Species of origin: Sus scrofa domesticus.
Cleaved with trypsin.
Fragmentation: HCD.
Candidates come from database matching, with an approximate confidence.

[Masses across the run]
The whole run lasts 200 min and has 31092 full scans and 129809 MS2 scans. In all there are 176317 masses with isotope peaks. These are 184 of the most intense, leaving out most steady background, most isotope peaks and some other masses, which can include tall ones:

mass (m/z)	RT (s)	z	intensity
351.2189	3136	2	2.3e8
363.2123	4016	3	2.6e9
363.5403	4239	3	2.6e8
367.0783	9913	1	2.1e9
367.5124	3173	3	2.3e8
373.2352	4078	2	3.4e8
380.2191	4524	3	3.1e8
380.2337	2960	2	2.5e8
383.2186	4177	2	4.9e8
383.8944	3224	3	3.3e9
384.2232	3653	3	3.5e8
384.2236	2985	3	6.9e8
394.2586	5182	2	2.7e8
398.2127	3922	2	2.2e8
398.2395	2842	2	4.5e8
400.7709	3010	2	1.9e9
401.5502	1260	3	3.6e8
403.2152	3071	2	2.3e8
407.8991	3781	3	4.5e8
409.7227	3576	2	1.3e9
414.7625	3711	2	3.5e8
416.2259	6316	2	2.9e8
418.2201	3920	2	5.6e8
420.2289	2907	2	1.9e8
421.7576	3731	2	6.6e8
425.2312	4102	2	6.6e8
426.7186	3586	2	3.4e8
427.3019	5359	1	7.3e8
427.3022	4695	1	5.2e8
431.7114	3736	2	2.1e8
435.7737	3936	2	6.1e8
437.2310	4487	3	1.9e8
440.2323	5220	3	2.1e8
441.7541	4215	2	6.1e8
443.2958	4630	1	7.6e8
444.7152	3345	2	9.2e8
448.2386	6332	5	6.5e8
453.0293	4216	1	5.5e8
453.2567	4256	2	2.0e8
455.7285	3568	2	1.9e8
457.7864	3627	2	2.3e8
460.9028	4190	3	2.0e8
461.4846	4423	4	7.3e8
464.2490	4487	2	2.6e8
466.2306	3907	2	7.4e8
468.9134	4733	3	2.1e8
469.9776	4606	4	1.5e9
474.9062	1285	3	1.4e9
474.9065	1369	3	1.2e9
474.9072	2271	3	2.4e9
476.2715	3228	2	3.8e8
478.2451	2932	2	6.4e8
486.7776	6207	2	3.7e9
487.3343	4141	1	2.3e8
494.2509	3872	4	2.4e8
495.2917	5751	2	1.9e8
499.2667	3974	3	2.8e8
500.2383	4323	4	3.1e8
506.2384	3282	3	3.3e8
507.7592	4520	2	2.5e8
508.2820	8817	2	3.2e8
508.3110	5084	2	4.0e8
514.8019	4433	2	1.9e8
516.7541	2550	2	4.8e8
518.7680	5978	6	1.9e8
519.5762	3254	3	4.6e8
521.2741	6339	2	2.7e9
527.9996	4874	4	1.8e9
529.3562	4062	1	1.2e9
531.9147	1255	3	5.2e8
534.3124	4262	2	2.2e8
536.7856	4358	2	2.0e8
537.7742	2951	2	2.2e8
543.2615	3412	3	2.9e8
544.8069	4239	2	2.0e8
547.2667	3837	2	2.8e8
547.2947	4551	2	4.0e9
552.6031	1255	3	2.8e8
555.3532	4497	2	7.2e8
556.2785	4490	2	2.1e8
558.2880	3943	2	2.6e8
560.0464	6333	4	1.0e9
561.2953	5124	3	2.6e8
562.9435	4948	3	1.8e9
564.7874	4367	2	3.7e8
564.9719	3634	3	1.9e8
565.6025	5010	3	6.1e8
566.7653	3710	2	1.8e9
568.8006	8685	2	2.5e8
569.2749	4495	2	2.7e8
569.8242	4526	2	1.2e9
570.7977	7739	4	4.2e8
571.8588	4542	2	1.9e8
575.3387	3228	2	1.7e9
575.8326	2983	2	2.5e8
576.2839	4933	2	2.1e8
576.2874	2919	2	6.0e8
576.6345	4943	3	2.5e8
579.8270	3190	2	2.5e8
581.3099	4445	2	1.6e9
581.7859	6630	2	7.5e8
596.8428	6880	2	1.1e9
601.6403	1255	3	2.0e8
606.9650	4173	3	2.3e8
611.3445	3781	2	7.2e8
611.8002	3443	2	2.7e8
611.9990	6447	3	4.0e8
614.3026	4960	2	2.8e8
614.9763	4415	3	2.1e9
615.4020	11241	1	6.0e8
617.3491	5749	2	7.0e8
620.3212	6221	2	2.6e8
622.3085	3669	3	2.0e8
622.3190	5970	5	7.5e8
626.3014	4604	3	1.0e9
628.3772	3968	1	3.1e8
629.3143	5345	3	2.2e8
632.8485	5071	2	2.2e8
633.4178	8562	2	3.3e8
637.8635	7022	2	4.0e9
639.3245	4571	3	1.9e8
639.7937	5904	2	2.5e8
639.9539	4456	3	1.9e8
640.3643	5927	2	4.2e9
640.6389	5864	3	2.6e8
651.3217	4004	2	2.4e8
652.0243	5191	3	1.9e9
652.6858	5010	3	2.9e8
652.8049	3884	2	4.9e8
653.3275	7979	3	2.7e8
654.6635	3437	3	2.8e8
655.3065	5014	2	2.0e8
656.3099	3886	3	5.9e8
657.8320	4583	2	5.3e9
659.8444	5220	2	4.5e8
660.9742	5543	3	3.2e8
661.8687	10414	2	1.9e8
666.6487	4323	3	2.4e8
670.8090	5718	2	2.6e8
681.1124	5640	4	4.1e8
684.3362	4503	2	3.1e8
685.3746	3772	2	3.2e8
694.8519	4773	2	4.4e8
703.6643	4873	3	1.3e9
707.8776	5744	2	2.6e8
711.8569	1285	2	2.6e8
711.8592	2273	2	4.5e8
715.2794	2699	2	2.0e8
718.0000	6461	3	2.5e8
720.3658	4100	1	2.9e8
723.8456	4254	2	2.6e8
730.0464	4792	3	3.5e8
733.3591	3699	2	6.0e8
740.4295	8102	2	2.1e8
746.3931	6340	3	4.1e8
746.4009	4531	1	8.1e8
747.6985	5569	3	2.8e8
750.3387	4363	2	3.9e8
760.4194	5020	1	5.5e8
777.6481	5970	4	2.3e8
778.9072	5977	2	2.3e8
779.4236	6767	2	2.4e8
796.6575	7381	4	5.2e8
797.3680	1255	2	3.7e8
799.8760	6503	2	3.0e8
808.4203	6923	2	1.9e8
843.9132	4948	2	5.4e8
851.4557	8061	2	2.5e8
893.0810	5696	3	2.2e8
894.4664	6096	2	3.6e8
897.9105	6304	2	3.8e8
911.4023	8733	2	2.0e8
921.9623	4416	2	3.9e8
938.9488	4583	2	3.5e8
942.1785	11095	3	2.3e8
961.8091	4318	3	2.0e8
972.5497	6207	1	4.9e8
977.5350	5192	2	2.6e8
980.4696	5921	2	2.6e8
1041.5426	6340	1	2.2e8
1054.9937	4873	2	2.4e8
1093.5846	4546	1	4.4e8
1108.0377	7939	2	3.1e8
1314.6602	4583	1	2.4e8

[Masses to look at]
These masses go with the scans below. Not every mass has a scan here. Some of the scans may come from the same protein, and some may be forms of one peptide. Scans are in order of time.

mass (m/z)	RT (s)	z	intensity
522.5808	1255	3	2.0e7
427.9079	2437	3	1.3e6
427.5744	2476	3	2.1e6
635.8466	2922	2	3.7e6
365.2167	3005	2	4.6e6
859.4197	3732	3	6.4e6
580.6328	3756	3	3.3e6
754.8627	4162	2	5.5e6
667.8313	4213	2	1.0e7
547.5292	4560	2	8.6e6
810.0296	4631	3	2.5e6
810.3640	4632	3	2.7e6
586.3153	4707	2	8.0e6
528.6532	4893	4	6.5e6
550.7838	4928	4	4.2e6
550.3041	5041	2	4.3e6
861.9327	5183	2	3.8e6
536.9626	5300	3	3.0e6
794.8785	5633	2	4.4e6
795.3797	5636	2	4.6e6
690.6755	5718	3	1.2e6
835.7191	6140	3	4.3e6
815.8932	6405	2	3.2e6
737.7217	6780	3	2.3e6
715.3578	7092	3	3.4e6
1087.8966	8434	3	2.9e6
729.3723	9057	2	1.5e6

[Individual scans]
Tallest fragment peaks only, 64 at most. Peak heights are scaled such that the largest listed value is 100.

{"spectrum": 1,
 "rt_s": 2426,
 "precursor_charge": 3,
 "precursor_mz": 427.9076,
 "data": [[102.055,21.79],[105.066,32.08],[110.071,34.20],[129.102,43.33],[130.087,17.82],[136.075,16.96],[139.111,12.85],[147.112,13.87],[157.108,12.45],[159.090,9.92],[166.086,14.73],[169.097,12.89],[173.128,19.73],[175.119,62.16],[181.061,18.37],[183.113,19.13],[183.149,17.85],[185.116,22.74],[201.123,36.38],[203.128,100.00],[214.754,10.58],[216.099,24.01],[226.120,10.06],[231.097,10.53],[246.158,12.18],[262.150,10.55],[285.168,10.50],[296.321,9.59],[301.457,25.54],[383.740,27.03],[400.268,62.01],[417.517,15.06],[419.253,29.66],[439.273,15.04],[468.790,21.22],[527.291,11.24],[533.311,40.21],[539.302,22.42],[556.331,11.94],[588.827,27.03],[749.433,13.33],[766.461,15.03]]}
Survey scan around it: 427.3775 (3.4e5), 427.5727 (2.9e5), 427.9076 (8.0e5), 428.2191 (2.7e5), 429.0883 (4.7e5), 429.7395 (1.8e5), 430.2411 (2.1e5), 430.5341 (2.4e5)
Sequence: SQEVAPLPQRR selected as M+1 (confident, 99%)
Fragment ions: immonium E (102.055); y1-H2O (157.108); y1 (175.119); b2 (216.099); y6++ (383.740); y7++ (419.253); y8++ (468.790); y9++ (533.311); y4-NH3 (539.302); y4 (556.331); y10-NH3++ (588.827); y6-NH3 (749.433); y6 (766.461)

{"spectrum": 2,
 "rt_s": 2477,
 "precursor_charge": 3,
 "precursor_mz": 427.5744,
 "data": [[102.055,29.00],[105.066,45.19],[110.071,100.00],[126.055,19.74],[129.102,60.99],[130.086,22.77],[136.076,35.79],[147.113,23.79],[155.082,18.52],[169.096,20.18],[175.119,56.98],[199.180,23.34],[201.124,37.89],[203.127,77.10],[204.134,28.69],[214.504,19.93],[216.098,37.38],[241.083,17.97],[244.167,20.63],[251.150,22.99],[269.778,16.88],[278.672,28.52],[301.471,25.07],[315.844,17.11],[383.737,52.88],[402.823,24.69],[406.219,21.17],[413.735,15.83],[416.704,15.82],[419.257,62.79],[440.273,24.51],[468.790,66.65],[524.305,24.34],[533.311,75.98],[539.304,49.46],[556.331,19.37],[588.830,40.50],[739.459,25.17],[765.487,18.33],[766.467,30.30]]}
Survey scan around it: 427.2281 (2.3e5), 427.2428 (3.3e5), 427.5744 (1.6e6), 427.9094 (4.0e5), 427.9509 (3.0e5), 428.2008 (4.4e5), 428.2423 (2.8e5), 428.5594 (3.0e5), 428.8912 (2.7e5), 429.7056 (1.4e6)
Sequence: SQEVAPLPQRR (confident, 99%)
Fragment ions: immonium E (102.055); y1 (175.119); b2 (216.098); y4++ (278.672); y6++ (383.737); y7++ (419.257); y8++ (468.790); y9-H2O++ (524.305); y9++ (533.311); y4-NH3 (539.304); y4 (556.331); y10-NH3++ (588.830); y6 (766.467)

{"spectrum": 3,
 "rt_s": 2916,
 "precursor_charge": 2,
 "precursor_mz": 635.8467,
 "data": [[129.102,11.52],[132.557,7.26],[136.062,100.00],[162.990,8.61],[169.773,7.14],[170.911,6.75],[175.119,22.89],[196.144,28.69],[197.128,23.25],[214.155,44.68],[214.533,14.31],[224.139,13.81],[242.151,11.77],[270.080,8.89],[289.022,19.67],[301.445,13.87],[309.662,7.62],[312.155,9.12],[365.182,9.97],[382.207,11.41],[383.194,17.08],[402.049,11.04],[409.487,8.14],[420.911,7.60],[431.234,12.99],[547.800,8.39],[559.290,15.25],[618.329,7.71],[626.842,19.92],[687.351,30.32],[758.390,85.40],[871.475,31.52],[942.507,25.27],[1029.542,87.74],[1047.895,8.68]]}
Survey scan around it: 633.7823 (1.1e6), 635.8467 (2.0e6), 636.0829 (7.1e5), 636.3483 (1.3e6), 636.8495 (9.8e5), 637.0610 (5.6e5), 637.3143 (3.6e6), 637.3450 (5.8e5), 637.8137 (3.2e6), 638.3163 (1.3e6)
Sequence: QLSALAQQQQR (confident, 99%)
Fragment ions: y1 (175.119); a2 (214.155); b2-H2O (224.139); b2 (242.151); b3-NH3 (312.155); b4-H2O (382.207); b4-NH3 (383.194); y3 (431.234); y4 (559.290); p-H2O++ (626.842); y5 (687.351); y6 (758.390); y7 (871.475); y8 (942.507); y9 (1029.542)

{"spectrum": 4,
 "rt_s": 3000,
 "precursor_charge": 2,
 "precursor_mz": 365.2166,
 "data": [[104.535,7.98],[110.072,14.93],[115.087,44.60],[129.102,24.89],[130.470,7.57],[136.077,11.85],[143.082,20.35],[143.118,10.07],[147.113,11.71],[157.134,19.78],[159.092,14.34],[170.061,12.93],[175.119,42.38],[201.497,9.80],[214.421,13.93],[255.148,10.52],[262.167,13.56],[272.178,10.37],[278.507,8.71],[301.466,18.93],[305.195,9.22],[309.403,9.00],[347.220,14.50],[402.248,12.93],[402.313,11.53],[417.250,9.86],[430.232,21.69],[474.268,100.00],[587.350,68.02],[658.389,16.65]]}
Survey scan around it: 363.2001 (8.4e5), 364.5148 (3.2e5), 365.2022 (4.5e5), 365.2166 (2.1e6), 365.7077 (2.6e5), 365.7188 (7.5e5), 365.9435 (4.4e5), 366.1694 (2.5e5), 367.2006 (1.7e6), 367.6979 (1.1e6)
Sequence: AALGLER (probable, 85%)
Fragment ions: a2 (115.087); b2 (143.082); y1 (175.119); y3 (417.250); y4 (474.268); y5 (587.350); y6 (658.389)

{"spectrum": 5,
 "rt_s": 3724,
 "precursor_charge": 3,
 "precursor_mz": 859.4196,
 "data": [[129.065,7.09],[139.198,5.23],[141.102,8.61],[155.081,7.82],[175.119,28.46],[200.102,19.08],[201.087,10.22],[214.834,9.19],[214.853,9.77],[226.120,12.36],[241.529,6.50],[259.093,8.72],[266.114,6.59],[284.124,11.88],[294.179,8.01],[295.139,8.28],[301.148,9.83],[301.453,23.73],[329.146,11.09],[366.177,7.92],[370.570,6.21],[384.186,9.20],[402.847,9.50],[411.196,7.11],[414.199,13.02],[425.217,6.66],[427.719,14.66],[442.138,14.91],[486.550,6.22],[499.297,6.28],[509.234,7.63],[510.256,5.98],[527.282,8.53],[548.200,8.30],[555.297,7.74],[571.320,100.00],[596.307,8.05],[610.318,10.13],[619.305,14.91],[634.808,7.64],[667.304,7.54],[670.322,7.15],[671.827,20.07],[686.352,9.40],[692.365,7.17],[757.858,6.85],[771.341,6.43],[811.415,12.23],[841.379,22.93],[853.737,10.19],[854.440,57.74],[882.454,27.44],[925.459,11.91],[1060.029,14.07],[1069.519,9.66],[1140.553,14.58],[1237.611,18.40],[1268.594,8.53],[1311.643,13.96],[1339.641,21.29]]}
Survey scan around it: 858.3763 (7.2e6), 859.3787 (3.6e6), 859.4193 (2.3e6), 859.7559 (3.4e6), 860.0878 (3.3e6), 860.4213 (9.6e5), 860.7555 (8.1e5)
Sequence: AGAEEPFRPGQQAPAGSAPADPQAQK (confident, 99%)
Fragment ions: b2 (129.065); int. PG (155.081); b3 (200.102); int. AE (201.087); int. PQ (226.120); int. EE (259.093); int. PAD (284.124); a4 (301.148); b4 (329.146); int. PAGSA (384.186); int. PGQQ (411.196); y8++ (427.719); int. PADPQ (509.234); y5 (571.320); y13-H2O++ (610.318); y13++ (619.305); b12++ (634.808); b13++ (670.322); y6 (686.352); y17++ (811.415); b8-NH3 (841.379); p-NH3+++ (853.737); y8 (854.440); y9 (925.459); y21++ (1060.029); y11 (1069.519); b11 (1140.553); y13 (1237.611); b12 (1268.594); a13 (1311.643); b13 (1339.641)

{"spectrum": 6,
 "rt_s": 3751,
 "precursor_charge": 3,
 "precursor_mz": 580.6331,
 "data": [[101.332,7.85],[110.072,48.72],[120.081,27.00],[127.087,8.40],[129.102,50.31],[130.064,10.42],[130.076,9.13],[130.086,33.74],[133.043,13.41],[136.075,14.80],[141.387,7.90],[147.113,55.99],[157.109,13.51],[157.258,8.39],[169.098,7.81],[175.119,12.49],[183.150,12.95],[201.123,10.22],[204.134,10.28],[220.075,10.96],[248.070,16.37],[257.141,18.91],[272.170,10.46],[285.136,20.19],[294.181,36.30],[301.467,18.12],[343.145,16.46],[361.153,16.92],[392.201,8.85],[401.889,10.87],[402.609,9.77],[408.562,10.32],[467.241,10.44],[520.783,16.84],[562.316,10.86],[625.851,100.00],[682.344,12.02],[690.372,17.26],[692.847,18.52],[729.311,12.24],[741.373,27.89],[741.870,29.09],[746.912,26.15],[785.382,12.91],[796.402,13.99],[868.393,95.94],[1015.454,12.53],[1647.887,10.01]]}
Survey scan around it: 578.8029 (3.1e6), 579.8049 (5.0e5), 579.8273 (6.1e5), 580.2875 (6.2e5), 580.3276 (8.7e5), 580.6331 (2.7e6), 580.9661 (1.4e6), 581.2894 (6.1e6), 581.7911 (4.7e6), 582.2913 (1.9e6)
Sequence: C[Carbamidomethyl]SLEPLQAGSAPTRPR (probable, 90%)
Fragment ions: a1 (133.043); y1-H2O (157.109); y1 (175.119); a2 (220.075); b2 (248.070); y2 (272.170); b3-H2O (343.145); b3 (361.153); y10++ (520.783); y12++ (625.851); y13++ (690.372); y14++ (746.912)

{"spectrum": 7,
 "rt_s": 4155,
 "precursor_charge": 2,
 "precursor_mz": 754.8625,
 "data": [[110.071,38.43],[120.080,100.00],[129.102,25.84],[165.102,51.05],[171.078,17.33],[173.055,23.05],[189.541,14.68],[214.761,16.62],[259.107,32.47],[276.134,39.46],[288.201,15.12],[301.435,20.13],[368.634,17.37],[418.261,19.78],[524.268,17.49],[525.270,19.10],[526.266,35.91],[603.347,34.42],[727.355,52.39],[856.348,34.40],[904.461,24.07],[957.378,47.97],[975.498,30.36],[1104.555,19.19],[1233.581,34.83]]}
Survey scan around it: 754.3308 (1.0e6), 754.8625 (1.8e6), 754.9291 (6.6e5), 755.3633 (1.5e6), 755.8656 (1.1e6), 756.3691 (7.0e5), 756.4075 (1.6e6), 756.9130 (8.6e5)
Sequence: FQEEADSVGQSLAK (probable, 90%)
Fragment ions: immonium F (120.080); y1-H2O (129.102); b2-NH3 (259.107); b2 (276.134); y4 (418.261); y6 (603.347); y9 (904.461); y10 (975.498); y11 (1104.555); y12 (1233.581)

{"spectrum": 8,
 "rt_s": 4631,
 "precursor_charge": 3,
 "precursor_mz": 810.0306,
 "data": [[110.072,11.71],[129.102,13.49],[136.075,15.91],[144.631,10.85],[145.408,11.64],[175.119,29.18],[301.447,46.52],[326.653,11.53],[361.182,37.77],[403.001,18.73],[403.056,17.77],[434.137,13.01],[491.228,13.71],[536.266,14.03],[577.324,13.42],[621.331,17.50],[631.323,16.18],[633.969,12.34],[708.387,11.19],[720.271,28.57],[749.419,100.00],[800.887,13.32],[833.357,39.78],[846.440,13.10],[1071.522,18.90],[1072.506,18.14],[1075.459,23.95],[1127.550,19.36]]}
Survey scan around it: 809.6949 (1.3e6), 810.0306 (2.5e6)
Sequence: QHELLSQEQC[Carbamidomethyl]VNQLEDDGER selected as M+1 (probable, 85%)
Fragment ions: immonium H (110.072); y1 (175.119); y3 (361.182); b4-NH3 (491.228); b5 (621.331); y6 (720.271); y7 (833.357); y9 (1075.459)

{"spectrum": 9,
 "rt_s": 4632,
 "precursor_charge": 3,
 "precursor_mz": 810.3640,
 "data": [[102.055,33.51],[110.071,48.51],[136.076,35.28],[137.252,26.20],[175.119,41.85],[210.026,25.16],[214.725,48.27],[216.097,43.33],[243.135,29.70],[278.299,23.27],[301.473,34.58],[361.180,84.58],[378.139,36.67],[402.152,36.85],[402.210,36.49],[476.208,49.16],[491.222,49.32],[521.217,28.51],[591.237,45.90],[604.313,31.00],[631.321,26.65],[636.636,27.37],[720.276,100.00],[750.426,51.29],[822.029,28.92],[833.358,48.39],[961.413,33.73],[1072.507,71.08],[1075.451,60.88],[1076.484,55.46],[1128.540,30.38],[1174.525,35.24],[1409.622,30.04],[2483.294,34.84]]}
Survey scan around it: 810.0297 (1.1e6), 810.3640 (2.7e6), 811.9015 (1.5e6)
Sequence: Q[Deamidated]HELLSQEQC[Carbamidomethyl]VNQLEDDGER selected as M+1 (possible, 50%); or QHELLSQEQC[Carbamidomethyl]VNQLEDDGER selected as M+2 (unlikely, 30%); or QHELLSQ[Deamidated]EQC[Carbamidomethyl]VNQLEDDGER selected as M+1 (unlikely, 5%)
Deamidation and a 13C precursor both add about 1 Da.
Fragment ions for the leading candidate: a1 (102.055); immonium H (110.071); y1 (175.119); int. SQ (216.097); y3 (361.180); b3-H2O (378.139); y4 (476.208); b4-H2O (491.222); y5 (591.237); b5-H2O (604.313); y6 (720.276); y7 (833.358); y8 (961.413); y9 (1075.451); b9-H2O (1076.484); y10 (1174.525)

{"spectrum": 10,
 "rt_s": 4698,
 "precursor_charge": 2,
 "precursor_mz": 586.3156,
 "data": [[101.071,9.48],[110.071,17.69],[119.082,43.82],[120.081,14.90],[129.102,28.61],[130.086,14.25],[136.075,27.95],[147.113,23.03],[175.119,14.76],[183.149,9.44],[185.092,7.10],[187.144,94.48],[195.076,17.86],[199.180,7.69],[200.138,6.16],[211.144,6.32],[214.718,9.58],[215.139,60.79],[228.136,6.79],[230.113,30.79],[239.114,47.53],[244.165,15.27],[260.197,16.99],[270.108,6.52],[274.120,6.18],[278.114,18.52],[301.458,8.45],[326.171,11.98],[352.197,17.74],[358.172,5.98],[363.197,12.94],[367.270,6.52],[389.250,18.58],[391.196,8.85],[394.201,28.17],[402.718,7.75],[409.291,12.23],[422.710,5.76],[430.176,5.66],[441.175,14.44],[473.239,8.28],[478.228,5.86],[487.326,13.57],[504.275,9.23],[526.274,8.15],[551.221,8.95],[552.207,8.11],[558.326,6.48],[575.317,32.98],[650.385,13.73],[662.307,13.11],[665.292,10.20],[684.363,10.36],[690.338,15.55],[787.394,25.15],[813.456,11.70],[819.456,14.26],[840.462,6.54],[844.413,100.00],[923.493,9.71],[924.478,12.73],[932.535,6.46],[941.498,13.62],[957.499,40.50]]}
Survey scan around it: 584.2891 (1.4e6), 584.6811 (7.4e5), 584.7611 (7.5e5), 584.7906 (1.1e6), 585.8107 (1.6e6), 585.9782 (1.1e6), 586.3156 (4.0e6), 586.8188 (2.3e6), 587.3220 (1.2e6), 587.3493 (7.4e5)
Sequence: TLIGPDADTIR (probable, 90%)
Fragment ions: y1 (175.119); a2 (187.144); b2 (215.139); int. GPD (270.108); y3 (389.250); y7++ (394.201); y8++ (422.710); y4 (504.275); y5 (575.317); y6 (690.338); y7 (787.394); y8 (844.413); y9 (957.499)

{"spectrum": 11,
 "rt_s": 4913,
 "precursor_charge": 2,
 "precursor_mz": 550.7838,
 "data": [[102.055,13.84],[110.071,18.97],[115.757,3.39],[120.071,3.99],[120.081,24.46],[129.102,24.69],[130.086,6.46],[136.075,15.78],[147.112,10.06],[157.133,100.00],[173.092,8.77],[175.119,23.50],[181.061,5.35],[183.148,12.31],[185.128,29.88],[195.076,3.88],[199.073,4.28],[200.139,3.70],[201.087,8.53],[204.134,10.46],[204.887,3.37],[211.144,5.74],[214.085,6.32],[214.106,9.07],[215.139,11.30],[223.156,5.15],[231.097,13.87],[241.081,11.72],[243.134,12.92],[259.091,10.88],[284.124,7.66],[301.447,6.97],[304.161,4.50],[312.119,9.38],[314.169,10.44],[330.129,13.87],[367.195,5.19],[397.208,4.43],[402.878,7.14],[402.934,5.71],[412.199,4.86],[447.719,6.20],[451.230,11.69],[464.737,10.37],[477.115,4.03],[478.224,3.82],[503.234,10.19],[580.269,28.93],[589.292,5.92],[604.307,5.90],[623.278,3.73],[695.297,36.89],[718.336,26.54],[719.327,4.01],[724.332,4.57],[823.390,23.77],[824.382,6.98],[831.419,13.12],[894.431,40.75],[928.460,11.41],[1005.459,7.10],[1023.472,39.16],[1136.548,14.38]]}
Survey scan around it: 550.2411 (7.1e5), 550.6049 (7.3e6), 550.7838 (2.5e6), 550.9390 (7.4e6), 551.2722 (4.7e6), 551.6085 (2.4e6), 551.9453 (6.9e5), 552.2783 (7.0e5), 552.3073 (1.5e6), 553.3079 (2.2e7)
Sequence: ATPLEDLEGR (likely, 80%)
Fragment ions: immonium E (102.055); b2 (173.092); y1 (175.119); y8++ (464.737); y5 (589.292); y6 (718.336); y7 (831.419); y8 (928.460)

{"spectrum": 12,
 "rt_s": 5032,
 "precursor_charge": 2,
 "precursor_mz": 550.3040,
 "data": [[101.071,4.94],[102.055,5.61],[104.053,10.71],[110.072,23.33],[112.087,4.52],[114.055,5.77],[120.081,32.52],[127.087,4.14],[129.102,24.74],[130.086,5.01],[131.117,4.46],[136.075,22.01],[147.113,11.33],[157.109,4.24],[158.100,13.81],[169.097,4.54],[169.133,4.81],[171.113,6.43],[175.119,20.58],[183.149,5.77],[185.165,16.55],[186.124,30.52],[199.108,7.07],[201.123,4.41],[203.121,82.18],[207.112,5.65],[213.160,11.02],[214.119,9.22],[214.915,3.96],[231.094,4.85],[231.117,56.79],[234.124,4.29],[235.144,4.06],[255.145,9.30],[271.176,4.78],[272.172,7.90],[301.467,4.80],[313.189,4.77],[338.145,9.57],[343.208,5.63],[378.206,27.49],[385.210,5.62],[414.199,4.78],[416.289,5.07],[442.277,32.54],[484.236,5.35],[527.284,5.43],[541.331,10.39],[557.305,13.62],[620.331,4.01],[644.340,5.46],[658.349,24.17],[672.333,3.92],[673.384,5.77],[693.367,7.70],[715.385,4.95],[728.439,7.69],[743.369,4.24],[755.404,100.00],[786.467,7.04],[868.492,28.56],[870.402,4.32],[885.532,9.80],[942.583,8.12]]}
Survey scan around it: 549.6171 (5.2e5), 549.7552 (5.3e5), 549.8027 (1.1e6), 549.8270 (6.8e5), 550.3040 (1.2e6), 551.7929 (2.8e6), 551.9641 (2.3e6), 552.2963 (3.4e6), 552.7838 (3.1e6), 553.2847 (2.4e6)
Sequence: MVLPTDVAPR selected as M+1 (confident, 99%)
Fragment ions: immonium M (104.053); immonium R-NH3 (112.087); y1-H2O (157.109); int. AP (169.097); int. VA (171.113); y1 (175.119); int. VL-CO (185.165); int. PT (199.108); a2 (203.121); int. VL (213.160); b2 (231.117); y2-NH3 (255.145); y2 (272.172); y3 (343.208); y7++ (378.206); y4 (442.277); y5 (557.305); y6 (658.349); y7 (755.404); y8 (868.492)

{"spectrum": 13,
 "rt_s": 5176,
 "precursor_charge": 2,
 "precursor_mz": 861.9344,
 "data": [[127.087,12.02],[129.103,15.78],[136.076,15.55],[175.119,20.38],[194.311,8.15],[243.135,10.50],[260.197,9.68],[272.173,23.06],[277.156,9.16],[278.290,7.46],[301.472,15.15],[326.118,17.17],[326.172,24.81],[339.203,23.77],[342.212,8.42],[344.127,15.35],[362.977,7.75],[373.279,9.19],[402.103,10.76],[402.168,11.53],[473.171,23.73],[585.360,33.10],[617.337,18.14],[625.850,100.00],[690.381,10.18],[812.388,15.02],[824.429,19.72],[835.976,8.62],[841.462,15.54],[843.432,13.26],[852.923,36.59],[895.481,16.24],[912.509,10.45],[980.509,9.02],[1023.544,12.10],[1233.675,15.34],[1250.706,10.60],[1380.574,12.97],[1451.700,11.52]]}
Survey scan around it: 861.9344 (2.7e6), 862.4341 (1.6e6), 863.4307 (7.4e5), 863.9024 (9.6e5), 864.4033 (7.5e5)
Sequence: C[Pyro-carbamidomethyl]SLEPLQAGSAPTRPR (possible, 40%)
Fragment ions: y1 (175.119); int. LE (243.135); y2 (272.173); b3-H2O (326.118); int. PLQ (339.203); b3 (344.127); b4 (473.171); y12-NH3++ (617.337); y12++ (625.850); y13++ (690.381); y8-NH3 (824.429); y8 (841.462); p-H2O++ (852.923); y9-NH3 (895.481); y9 (912.509); y10-NH3 (1023.544); y12-NH3 (1233.675); y12 (1250.706); b14 (1451.700)

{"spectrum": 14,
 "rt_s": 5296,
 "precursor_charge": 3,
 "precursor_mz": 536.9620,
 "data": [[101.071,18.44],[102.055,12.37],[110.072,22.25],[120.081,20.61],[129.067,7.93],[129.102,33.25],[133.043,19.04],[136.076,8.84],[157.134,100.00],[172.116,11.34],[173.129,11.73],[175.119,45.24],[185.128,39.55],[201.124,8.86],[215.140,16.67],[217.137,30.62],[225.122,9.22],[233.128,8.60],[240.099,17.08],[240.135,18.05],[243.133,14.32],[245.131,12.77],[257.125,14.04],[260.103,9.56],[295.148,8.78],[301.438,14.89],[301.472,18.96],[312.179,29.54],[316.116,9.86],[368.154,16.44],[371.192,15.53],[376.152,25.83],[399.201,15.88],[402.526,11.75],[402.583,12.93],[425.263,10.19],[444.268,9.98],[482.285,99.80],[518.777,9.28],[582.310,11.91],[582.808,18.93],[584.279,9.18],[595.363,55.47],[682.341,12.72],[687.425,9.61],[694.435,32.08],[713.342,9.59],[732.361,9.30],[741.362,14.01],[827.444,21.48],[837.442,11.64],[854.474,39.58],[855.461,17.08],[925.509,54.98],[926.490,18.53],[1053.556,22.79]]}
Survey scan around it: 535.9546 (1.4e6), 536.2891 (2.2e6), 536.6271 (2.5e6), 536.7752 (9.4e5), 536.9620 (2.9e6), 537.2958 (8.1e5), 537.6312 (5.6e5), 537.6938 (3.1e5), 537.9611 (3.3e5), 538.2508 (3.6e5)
Sequence: ALLEQQAC[Carbamidomethyl]VLGLHR selected as M+1 (confident, 99%)
Fragment ions: immonium Q (101.071); immonium E (102.055); immonium H (110.072); immonium C(cam) (133.043); a2 (157.134); y1 (175.119); b2 (185.128); int. LE-CO (215.140); int. LE-H2O (225.122); y4-NH3++ (233.128); int. LE (243.133); int. QQ (257.125); y2-NH3 (295.148); y2 (312.179); int. LEQ (371.192); y3 (425.263); y4 (482.285); y9-NH3++ (518.777); y10-NH3++ (582.808); y5 (595.363); y6 (694.435); y7-NH3 (837.442); y7 (854.474); y8 (925.509); y9 (1053.556)

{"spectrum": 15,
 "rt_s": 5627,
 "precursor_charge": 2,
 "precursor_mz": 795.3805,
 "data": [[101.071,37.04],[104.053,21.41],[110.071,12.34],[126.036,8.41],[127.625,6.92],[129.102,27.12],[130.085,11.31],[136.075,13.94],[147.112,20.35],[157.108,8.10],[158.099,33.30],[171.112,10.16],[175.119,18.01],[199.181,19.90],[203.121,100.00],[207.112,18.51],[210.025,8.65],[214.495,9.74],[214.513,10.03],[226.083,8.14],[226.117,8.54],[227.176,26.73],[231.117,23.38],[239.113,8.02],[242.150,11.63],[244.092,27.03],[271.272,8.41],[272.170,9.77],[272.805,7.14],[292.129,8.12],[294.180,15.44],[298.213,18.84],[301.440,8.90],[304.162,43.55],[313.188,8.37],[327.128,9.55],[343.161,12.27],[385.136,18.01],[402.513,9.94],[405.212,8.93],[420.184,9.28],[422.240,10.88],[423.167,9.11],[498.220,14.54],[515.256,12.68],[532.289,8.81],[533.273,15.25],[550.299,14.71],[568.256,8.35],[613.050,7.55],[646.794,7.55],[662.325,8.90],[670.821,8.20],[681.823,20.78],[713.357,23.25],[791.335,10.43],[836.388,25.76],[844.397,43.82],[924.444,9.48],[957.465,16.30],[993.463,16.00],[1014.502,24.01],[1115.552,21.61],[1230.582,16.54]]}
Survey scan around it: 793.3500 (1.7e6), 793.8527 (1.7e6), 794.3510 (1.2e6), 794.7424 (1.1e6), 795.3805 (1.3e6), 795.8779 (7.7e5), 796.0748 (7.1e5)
Sequence: MVQDTGLMYQQFK selected as M+1 (confident, 99%)
Fragment ions: immonium Q (101.071); immonium M (104.053); y1-H2O (129.102); y1-NH3 (130.085); immonium Y (136.075); y1 (147.112); a2 (203.121); b2 (231.117); y2 (294.180); int. VQD (343.161); y3-NH3 (405.212); int. YQQ (420.184); y3 (422.240); int. MYQ (423.167); y4-H2O (532.289); y4-NH3 (533.273); y4 (550.299); y11-H2O++ (670.821); y5 (713.357); y6 (844.397); y8 (1014.502); y9 (1115.552); y10 (1230.582)

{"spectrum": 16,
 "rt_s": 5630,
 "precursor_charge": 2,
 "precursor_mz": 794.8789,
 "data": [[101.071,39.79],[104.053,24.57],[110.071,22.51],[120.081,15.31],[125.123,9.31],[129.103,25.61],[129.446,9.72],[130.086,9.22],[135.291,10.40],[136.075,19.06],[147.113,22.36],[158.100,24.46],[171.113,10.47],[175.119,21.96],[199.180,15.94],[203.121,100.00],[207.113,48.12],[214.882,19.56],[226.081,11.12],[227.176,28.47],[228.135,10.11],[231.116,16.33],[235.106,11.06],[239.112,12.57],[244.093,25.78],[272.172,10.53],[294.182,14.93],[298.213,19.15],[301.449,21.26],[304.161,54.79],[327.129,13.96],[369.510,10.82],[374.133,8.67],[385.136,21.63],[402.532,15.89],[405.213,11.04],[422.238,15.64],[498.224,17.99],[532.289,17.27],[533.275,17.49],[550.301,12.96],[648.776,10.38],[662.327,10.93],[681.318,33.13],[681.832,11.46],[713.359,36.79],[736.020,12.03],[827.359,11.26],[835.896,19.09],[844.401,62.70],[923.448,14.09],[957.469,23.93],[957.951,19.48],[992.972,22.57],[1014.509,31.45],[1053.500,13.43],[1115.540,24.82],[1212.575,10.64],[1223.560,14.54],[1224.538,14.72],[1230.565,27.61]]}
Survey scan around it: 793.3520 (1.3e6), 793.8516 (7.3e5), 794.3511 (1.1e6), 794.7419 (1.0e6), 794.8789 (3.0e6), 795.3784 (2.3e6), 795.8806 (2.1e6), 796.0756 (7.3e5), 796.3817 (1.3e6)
Sequence: MVQDTGLMYQQFK (confident, 99%)
Fragment ions: immonium Q (101.071); immonium M (104.053); immonium F (120.081); y1-H2O (129.103); y1-NH3 (130.086); immonium Y (136.075); y1 (147.113); a2 (203.121); b2 (231.116); y2 (294.182); y3-NH3 (405.213); y3 (422.238); y4-H2O (532.289); y4-NH3 (533.275); y4 (550.301); y5 (713.359); y6-NH3 (827.359); y6 (844.401); y7 (957.469); y8 (1014.509); y9 (1115.540); y10-H2O (1212.575); y10 (1230.565)

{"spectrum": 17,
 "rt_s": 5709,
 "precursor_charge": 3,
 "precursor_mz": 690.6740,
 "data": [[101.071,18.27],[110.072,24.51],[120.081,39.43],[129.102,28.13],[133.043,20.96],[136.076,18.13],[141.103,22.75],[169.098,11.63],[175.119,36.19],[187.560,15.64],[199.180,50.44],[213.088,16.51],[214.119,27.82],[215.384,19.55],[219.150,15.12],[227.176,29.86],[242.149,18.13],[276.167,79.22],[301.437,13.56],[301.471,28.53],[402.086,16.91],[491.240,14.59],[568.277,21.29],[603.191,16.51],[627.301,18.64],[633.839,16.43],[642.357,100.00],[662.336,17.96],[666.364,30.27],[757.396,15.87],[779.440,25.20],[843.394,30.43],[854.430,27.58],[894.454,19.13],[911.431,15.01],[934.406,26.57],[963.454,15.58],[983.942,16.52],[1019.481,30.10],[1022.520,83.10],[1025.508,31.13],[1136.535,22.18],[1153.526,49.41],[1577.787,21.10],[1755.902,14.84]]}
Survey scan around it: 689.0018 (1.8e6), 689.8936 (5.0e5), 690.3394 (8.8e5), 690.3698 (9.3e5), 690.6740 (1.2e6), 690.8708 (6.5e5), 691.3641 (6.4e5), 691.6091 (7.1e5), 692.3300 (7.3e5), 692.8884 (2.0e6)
Sequence: RAPAAC[Carbamidomethyl]FC[Carbamidomethyl]LPAPDPEAVAR selected as M+1 (probable, 90%)
Fragment ions: immonium F (120.081); immonium C(cam) (133.043); y1 (175.119); int. AVA (242.149); b6 (627.301); y6 (642.357); y7 (757.396); y8 (854.430); b8 (934.406); y10 (1022.520)

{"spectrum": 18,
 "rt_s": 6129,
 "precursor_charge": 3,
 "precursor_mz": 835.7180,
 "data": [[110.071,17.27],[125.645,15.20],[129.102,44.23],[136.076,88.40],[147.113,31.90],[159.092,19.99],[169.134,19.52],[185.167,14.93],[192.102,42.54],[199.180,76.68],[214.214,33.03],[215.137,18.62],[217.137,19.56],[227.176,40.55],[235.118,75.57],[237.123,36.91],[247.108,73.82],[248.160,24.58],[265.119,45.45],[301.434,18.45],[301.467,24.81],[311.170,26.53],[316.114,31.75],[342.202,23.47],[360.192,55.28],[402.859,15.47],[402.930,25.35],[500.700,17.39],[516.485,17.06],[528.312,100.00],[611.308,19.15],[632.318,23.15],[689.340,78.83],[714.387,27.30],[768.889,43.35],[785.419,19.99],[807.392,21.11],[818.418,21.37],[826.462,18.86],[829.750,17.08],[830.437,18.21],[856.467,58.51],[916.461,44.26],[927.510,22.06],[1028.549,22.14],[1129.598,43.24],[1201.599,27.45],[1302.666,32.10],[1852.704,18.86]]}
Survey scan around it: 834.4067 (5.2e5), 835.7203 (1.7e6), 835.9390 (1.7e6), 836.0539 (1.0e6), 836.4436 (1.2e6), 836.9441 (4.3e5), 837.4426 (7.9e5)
Sequence: YTLMDNDDPHTWVVQGPTGETK selected as M+1 (probable, 90%)
Fragment ions: immonium H (110.071); y1-H2O (129.102); immonium Y (136.076); y1 (147.113); immonium W (159.092); a2 (237.123); b2-H2O (247.108); y2 (248.160); b2 (265.119); b3-H2O (360.192); y6 (632.318); y7 (689.340); y14++ (768.889); y9 (916.461); y11 (1201.599); y12 (1302.666)

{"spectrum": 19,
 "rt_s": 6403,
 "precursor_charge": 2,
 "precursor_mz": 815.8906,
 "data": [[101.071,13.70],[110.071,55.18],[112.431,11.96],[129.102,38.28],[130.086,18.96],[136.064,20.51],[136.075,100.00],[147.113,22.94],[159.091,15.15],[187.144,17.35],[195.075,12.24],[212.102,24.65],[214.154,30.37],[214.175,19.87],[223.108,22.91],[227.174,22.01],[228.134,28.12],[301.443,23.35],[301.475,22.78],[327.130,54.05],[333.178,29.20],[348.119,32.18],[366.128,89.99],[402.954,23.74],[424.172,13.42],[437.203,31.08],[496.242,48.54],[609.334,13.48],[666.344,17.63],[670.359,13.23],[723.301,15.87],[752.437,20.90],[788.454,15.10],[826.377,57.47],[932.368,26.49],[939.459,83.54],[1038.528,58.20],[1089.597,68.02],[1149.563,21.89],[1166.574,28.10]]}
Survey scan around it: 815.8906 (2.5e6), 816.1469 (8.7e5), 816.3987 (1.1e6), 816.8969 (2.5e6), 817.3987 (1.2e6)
Sequence: YSDVQVLC[Carbamidomethyl]GLYGEK (confident, 99%)
Fragment ions: immonium Q (101.071); y1-H2O (129.102); y1-NH3 (130.086); immonium Y (136.075); y1 (147.113); a2 (223.108); int. VQ (228.134); y3 (333.178); b3-H2O (348.119); b3 (366.128); y4 (496.242); y5 (609.334); y6 (666.344); y7 (826.377); y8 (939.459); y9 (1038.528); y10-NH3 (1149.563); y10 (1166.574)

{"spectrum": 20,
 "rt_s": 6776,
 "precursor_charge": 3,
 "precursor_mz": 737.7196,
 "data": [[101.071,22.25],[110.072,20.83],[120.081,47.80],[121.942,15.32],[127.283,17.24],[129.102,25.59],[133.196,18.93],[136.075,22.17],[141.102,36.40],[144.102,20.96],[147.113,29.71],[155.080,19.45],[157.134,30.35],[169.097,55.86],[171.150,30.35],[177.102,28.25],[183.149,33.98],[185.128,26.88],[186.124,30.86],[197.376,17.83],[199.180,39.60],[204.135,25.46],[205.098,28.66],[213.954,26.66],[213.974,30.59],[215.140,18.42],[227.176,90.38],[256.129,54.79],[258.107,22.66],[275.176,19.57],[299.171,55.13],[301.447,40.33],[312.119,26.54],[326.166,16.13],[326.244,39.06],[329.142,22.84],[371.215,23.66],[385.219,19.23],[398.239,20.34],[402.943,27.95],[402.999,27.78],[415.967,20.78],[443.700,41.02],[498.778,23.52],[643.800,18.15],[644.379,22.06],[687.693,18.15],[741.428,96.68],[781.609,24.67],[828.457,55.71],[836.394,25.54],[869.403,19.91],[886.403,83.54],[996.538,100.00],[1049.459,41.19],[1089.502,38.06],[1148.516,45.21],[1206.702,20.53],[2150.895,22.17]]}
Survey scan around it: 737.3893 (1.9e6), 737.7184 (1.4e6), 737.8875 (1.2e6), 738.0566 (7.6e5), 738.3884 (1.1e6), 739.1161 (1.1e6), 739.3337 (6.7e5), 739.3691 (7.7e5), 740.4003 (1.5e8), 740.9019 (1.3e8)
Sequence: GFESALAQEAPIPASPGALQQK selected as M+1 (probable, 90%)
Fragment ions: immonium Q (101.071); immonium F (120.081); y1-H2O (129.102); y1 (147.113); a2 (177.102); b2 (205.098); int. PAS (256.129); y2 (275.176); y7++ (371.215); y3-H2O (385.219); y10++ (498.778); y6 (644.379); y7 (741.428); y8 (828.457); y10 (996.538); y12 (1206.702)

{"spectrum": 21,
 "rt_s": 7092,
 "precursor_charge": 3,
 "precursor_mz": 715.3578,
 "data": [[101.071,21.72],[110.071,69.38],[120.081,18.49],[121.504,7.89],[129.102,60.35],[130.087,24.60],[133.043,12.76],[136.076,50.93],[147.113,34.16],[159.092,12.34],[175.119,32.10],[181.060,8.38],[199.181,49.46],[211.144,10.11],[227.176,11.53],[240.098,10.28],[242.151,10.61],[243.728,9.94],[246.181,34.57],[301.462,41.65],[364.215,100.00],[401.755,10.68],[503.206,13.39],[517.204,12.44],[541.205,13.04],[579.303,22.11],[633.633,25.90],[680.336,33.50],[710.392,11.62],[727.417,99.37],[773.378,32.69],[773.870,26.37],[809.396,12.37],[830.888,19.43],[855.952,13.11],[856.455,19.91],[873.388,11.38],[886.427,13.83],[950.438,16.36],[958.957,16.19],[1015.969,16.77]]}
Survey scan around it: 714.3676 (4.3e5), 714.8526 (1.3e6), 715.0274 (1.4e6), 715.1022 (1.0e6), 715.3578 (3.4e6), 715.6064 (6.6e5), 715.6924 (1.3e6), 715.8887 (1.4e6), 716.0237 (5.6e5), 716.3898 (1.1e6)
Sequence: ILQQDWSDLMADPEGLRR selected as M+1 (probable, 90%)
Fragment ions: immonium Q (101.071); immonium W (159.092); y1 (175.119); a2 (199.181); b2 (227.176); int. LQ (242.151); y6++ (364.215); int. QDWS (517.204); y10++ (579.303); y12++ (680.336); y6-NH3 (710.392); y6 (727.417); y13++ (773.378); y14++ (830.888); y16-NH3++ (950.438); y16++ (958.957)

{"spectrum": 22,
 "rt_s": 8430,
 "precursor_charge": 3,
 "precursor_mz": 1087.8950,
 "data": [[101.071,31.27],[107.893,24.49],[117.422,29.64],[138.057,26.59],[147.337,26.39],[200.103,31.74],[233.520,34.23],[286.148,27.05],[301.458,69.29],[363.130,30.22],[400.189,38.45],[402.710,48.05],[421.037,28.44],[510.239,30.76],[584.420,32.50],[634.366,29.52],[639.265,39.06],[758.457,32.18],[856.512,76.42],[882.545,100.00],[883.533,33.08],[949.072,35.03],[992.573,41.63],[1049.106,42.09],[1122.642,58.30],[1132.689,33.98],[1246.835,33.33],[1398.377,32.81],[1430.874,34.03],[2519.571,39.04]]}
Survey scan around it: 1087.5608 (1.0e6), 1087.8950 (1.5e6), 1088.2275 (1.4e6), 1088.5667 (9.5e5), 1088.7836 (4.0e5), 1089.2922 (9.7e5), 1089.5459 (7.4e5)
Sequence: EAAQQEC[Carbamidomethyl]EAFLSGQPVGAAALHLPVVLNNVK selected as M+1 (probable, 90%)
Fragment ions: immonium Q (101.071); int. AQ (200.103); b4 (400.189); b5-H2O (510.239); b6-H2O (639.265); y15++ (758.457); y17++ (856.512); y8 (882.545); y19++ (949.072); y20++ (992.573); y21++ (1049.106); y22++ (1122.642); y10 (1132.689)

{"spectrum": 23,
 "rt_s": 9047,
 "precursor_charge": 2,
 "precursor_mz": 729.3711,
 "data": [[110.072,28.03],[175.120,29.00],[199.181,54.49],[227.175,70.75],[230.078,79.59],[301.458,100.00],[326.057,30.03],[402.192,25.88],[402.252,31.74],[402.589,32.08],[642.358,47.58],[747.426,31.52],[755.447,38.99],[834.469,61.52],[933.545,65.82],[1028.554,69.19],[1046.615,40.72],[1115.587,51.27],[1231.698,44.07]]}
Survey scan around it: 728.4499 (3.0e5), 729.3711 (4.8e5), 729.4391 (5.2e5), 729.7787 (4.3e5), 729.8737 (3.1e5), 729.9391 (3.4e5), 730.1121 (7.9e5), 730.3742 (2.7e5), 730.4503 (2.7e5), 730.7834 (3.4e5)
Sequence: DNLSSWLEQLPR (confident, 99%)
Fragment ions: y1 (175.120); b2 (230.078); y5 (642.358); y6 (755.447); y8 (1028.554); y9 (1115.587)

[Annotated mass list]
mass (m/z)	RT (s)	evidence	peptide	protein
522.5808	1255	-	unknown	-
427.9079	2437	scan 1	SQEVAPLPQRR selected as M+1	EVPL
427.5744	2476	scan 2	SQEVAPLPQRR	EVPL
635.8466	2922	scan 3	QLSALAQQQQR	EVPL
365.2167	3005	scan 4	AALGLER	EVPL
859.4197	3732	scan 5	AGAEEPFRPGQQAPAGSAPADPQAQK	EVPL
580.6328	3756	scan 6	C[Carbamidomethyl]SLEPLQAGSAPTRPR	EVPL
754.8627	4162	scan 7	FQEEADSVGQSLAK	EVPL
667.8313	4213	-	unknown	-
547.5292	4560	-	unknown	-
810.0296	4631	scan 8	QHELLSQEQC[Carbamidomethyl]VNQLEDDGER selected as M+1	EVPL
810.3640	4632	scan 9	Q[Deamidated]HELLSQEQC[Carbamidomethyl]VNQLEDDGER selected as M+1 (uncertain)	EVPL
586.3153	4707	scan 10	TLIGPDADTIR	EVPL
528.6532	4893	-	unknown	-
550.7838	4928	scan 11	ATPLEDLEGR (uncertain)	EVPL, if the peptide is right
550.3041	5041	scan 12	MVLPTDVAPR selected as M+1	a variant or close relative of EVPL
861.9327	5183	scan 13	C[Pyro-carbamidomethyl]SLEPLQAGSAPTRPR (only a guess)	EVPL, if the peptide is right
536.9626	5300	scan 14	ALLEQQAC[Carbamidomethyl]VLGLHR selected as M+1	EVPL
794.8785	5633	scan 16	MVQDTGLMYQQFK	EVPL
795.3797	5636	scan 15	MVQDTGLMYQQFK selected as M+1	EVPL
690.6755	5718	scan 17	RAPAAC[Carbamidomethyl]FC[Carbamidomethyl]LPAPDPEAVAR selected as M+1	EVPL
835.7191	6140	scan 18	YTLMDNDDPHTWVVQGPTGETK selected as M+1	EVPL
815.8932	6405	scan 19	YSDVQVLC[Carbamidomethyl]GLYGEK	EVPL
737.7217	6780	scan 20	GFESALAQEAPIPASPGALQQK selected as M+1	EVPL
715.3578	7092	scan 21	ILQQDWSDLMADPEGLRR selected as M+1	EVPL
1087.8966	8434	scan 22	EAAQQEC[Carbamidomethyl]EAFLSGQPVGAAALHLPVVLNNVK selected as M+1	EVPL
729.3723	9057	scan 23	DNLSSWLEQLPR	EVPL

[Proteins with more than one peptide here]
- Scans 1, 2, 3, 4, 5, 6, 7, 8, 9, 10, 12, 14, 15, 16, 17, 18, 19, 20, 21, 22 and 23: 18 peptides of Envoplakin (EVPL, A0A8D1AG11) or of its close relatives. Scans 11 and 13 may belong here too.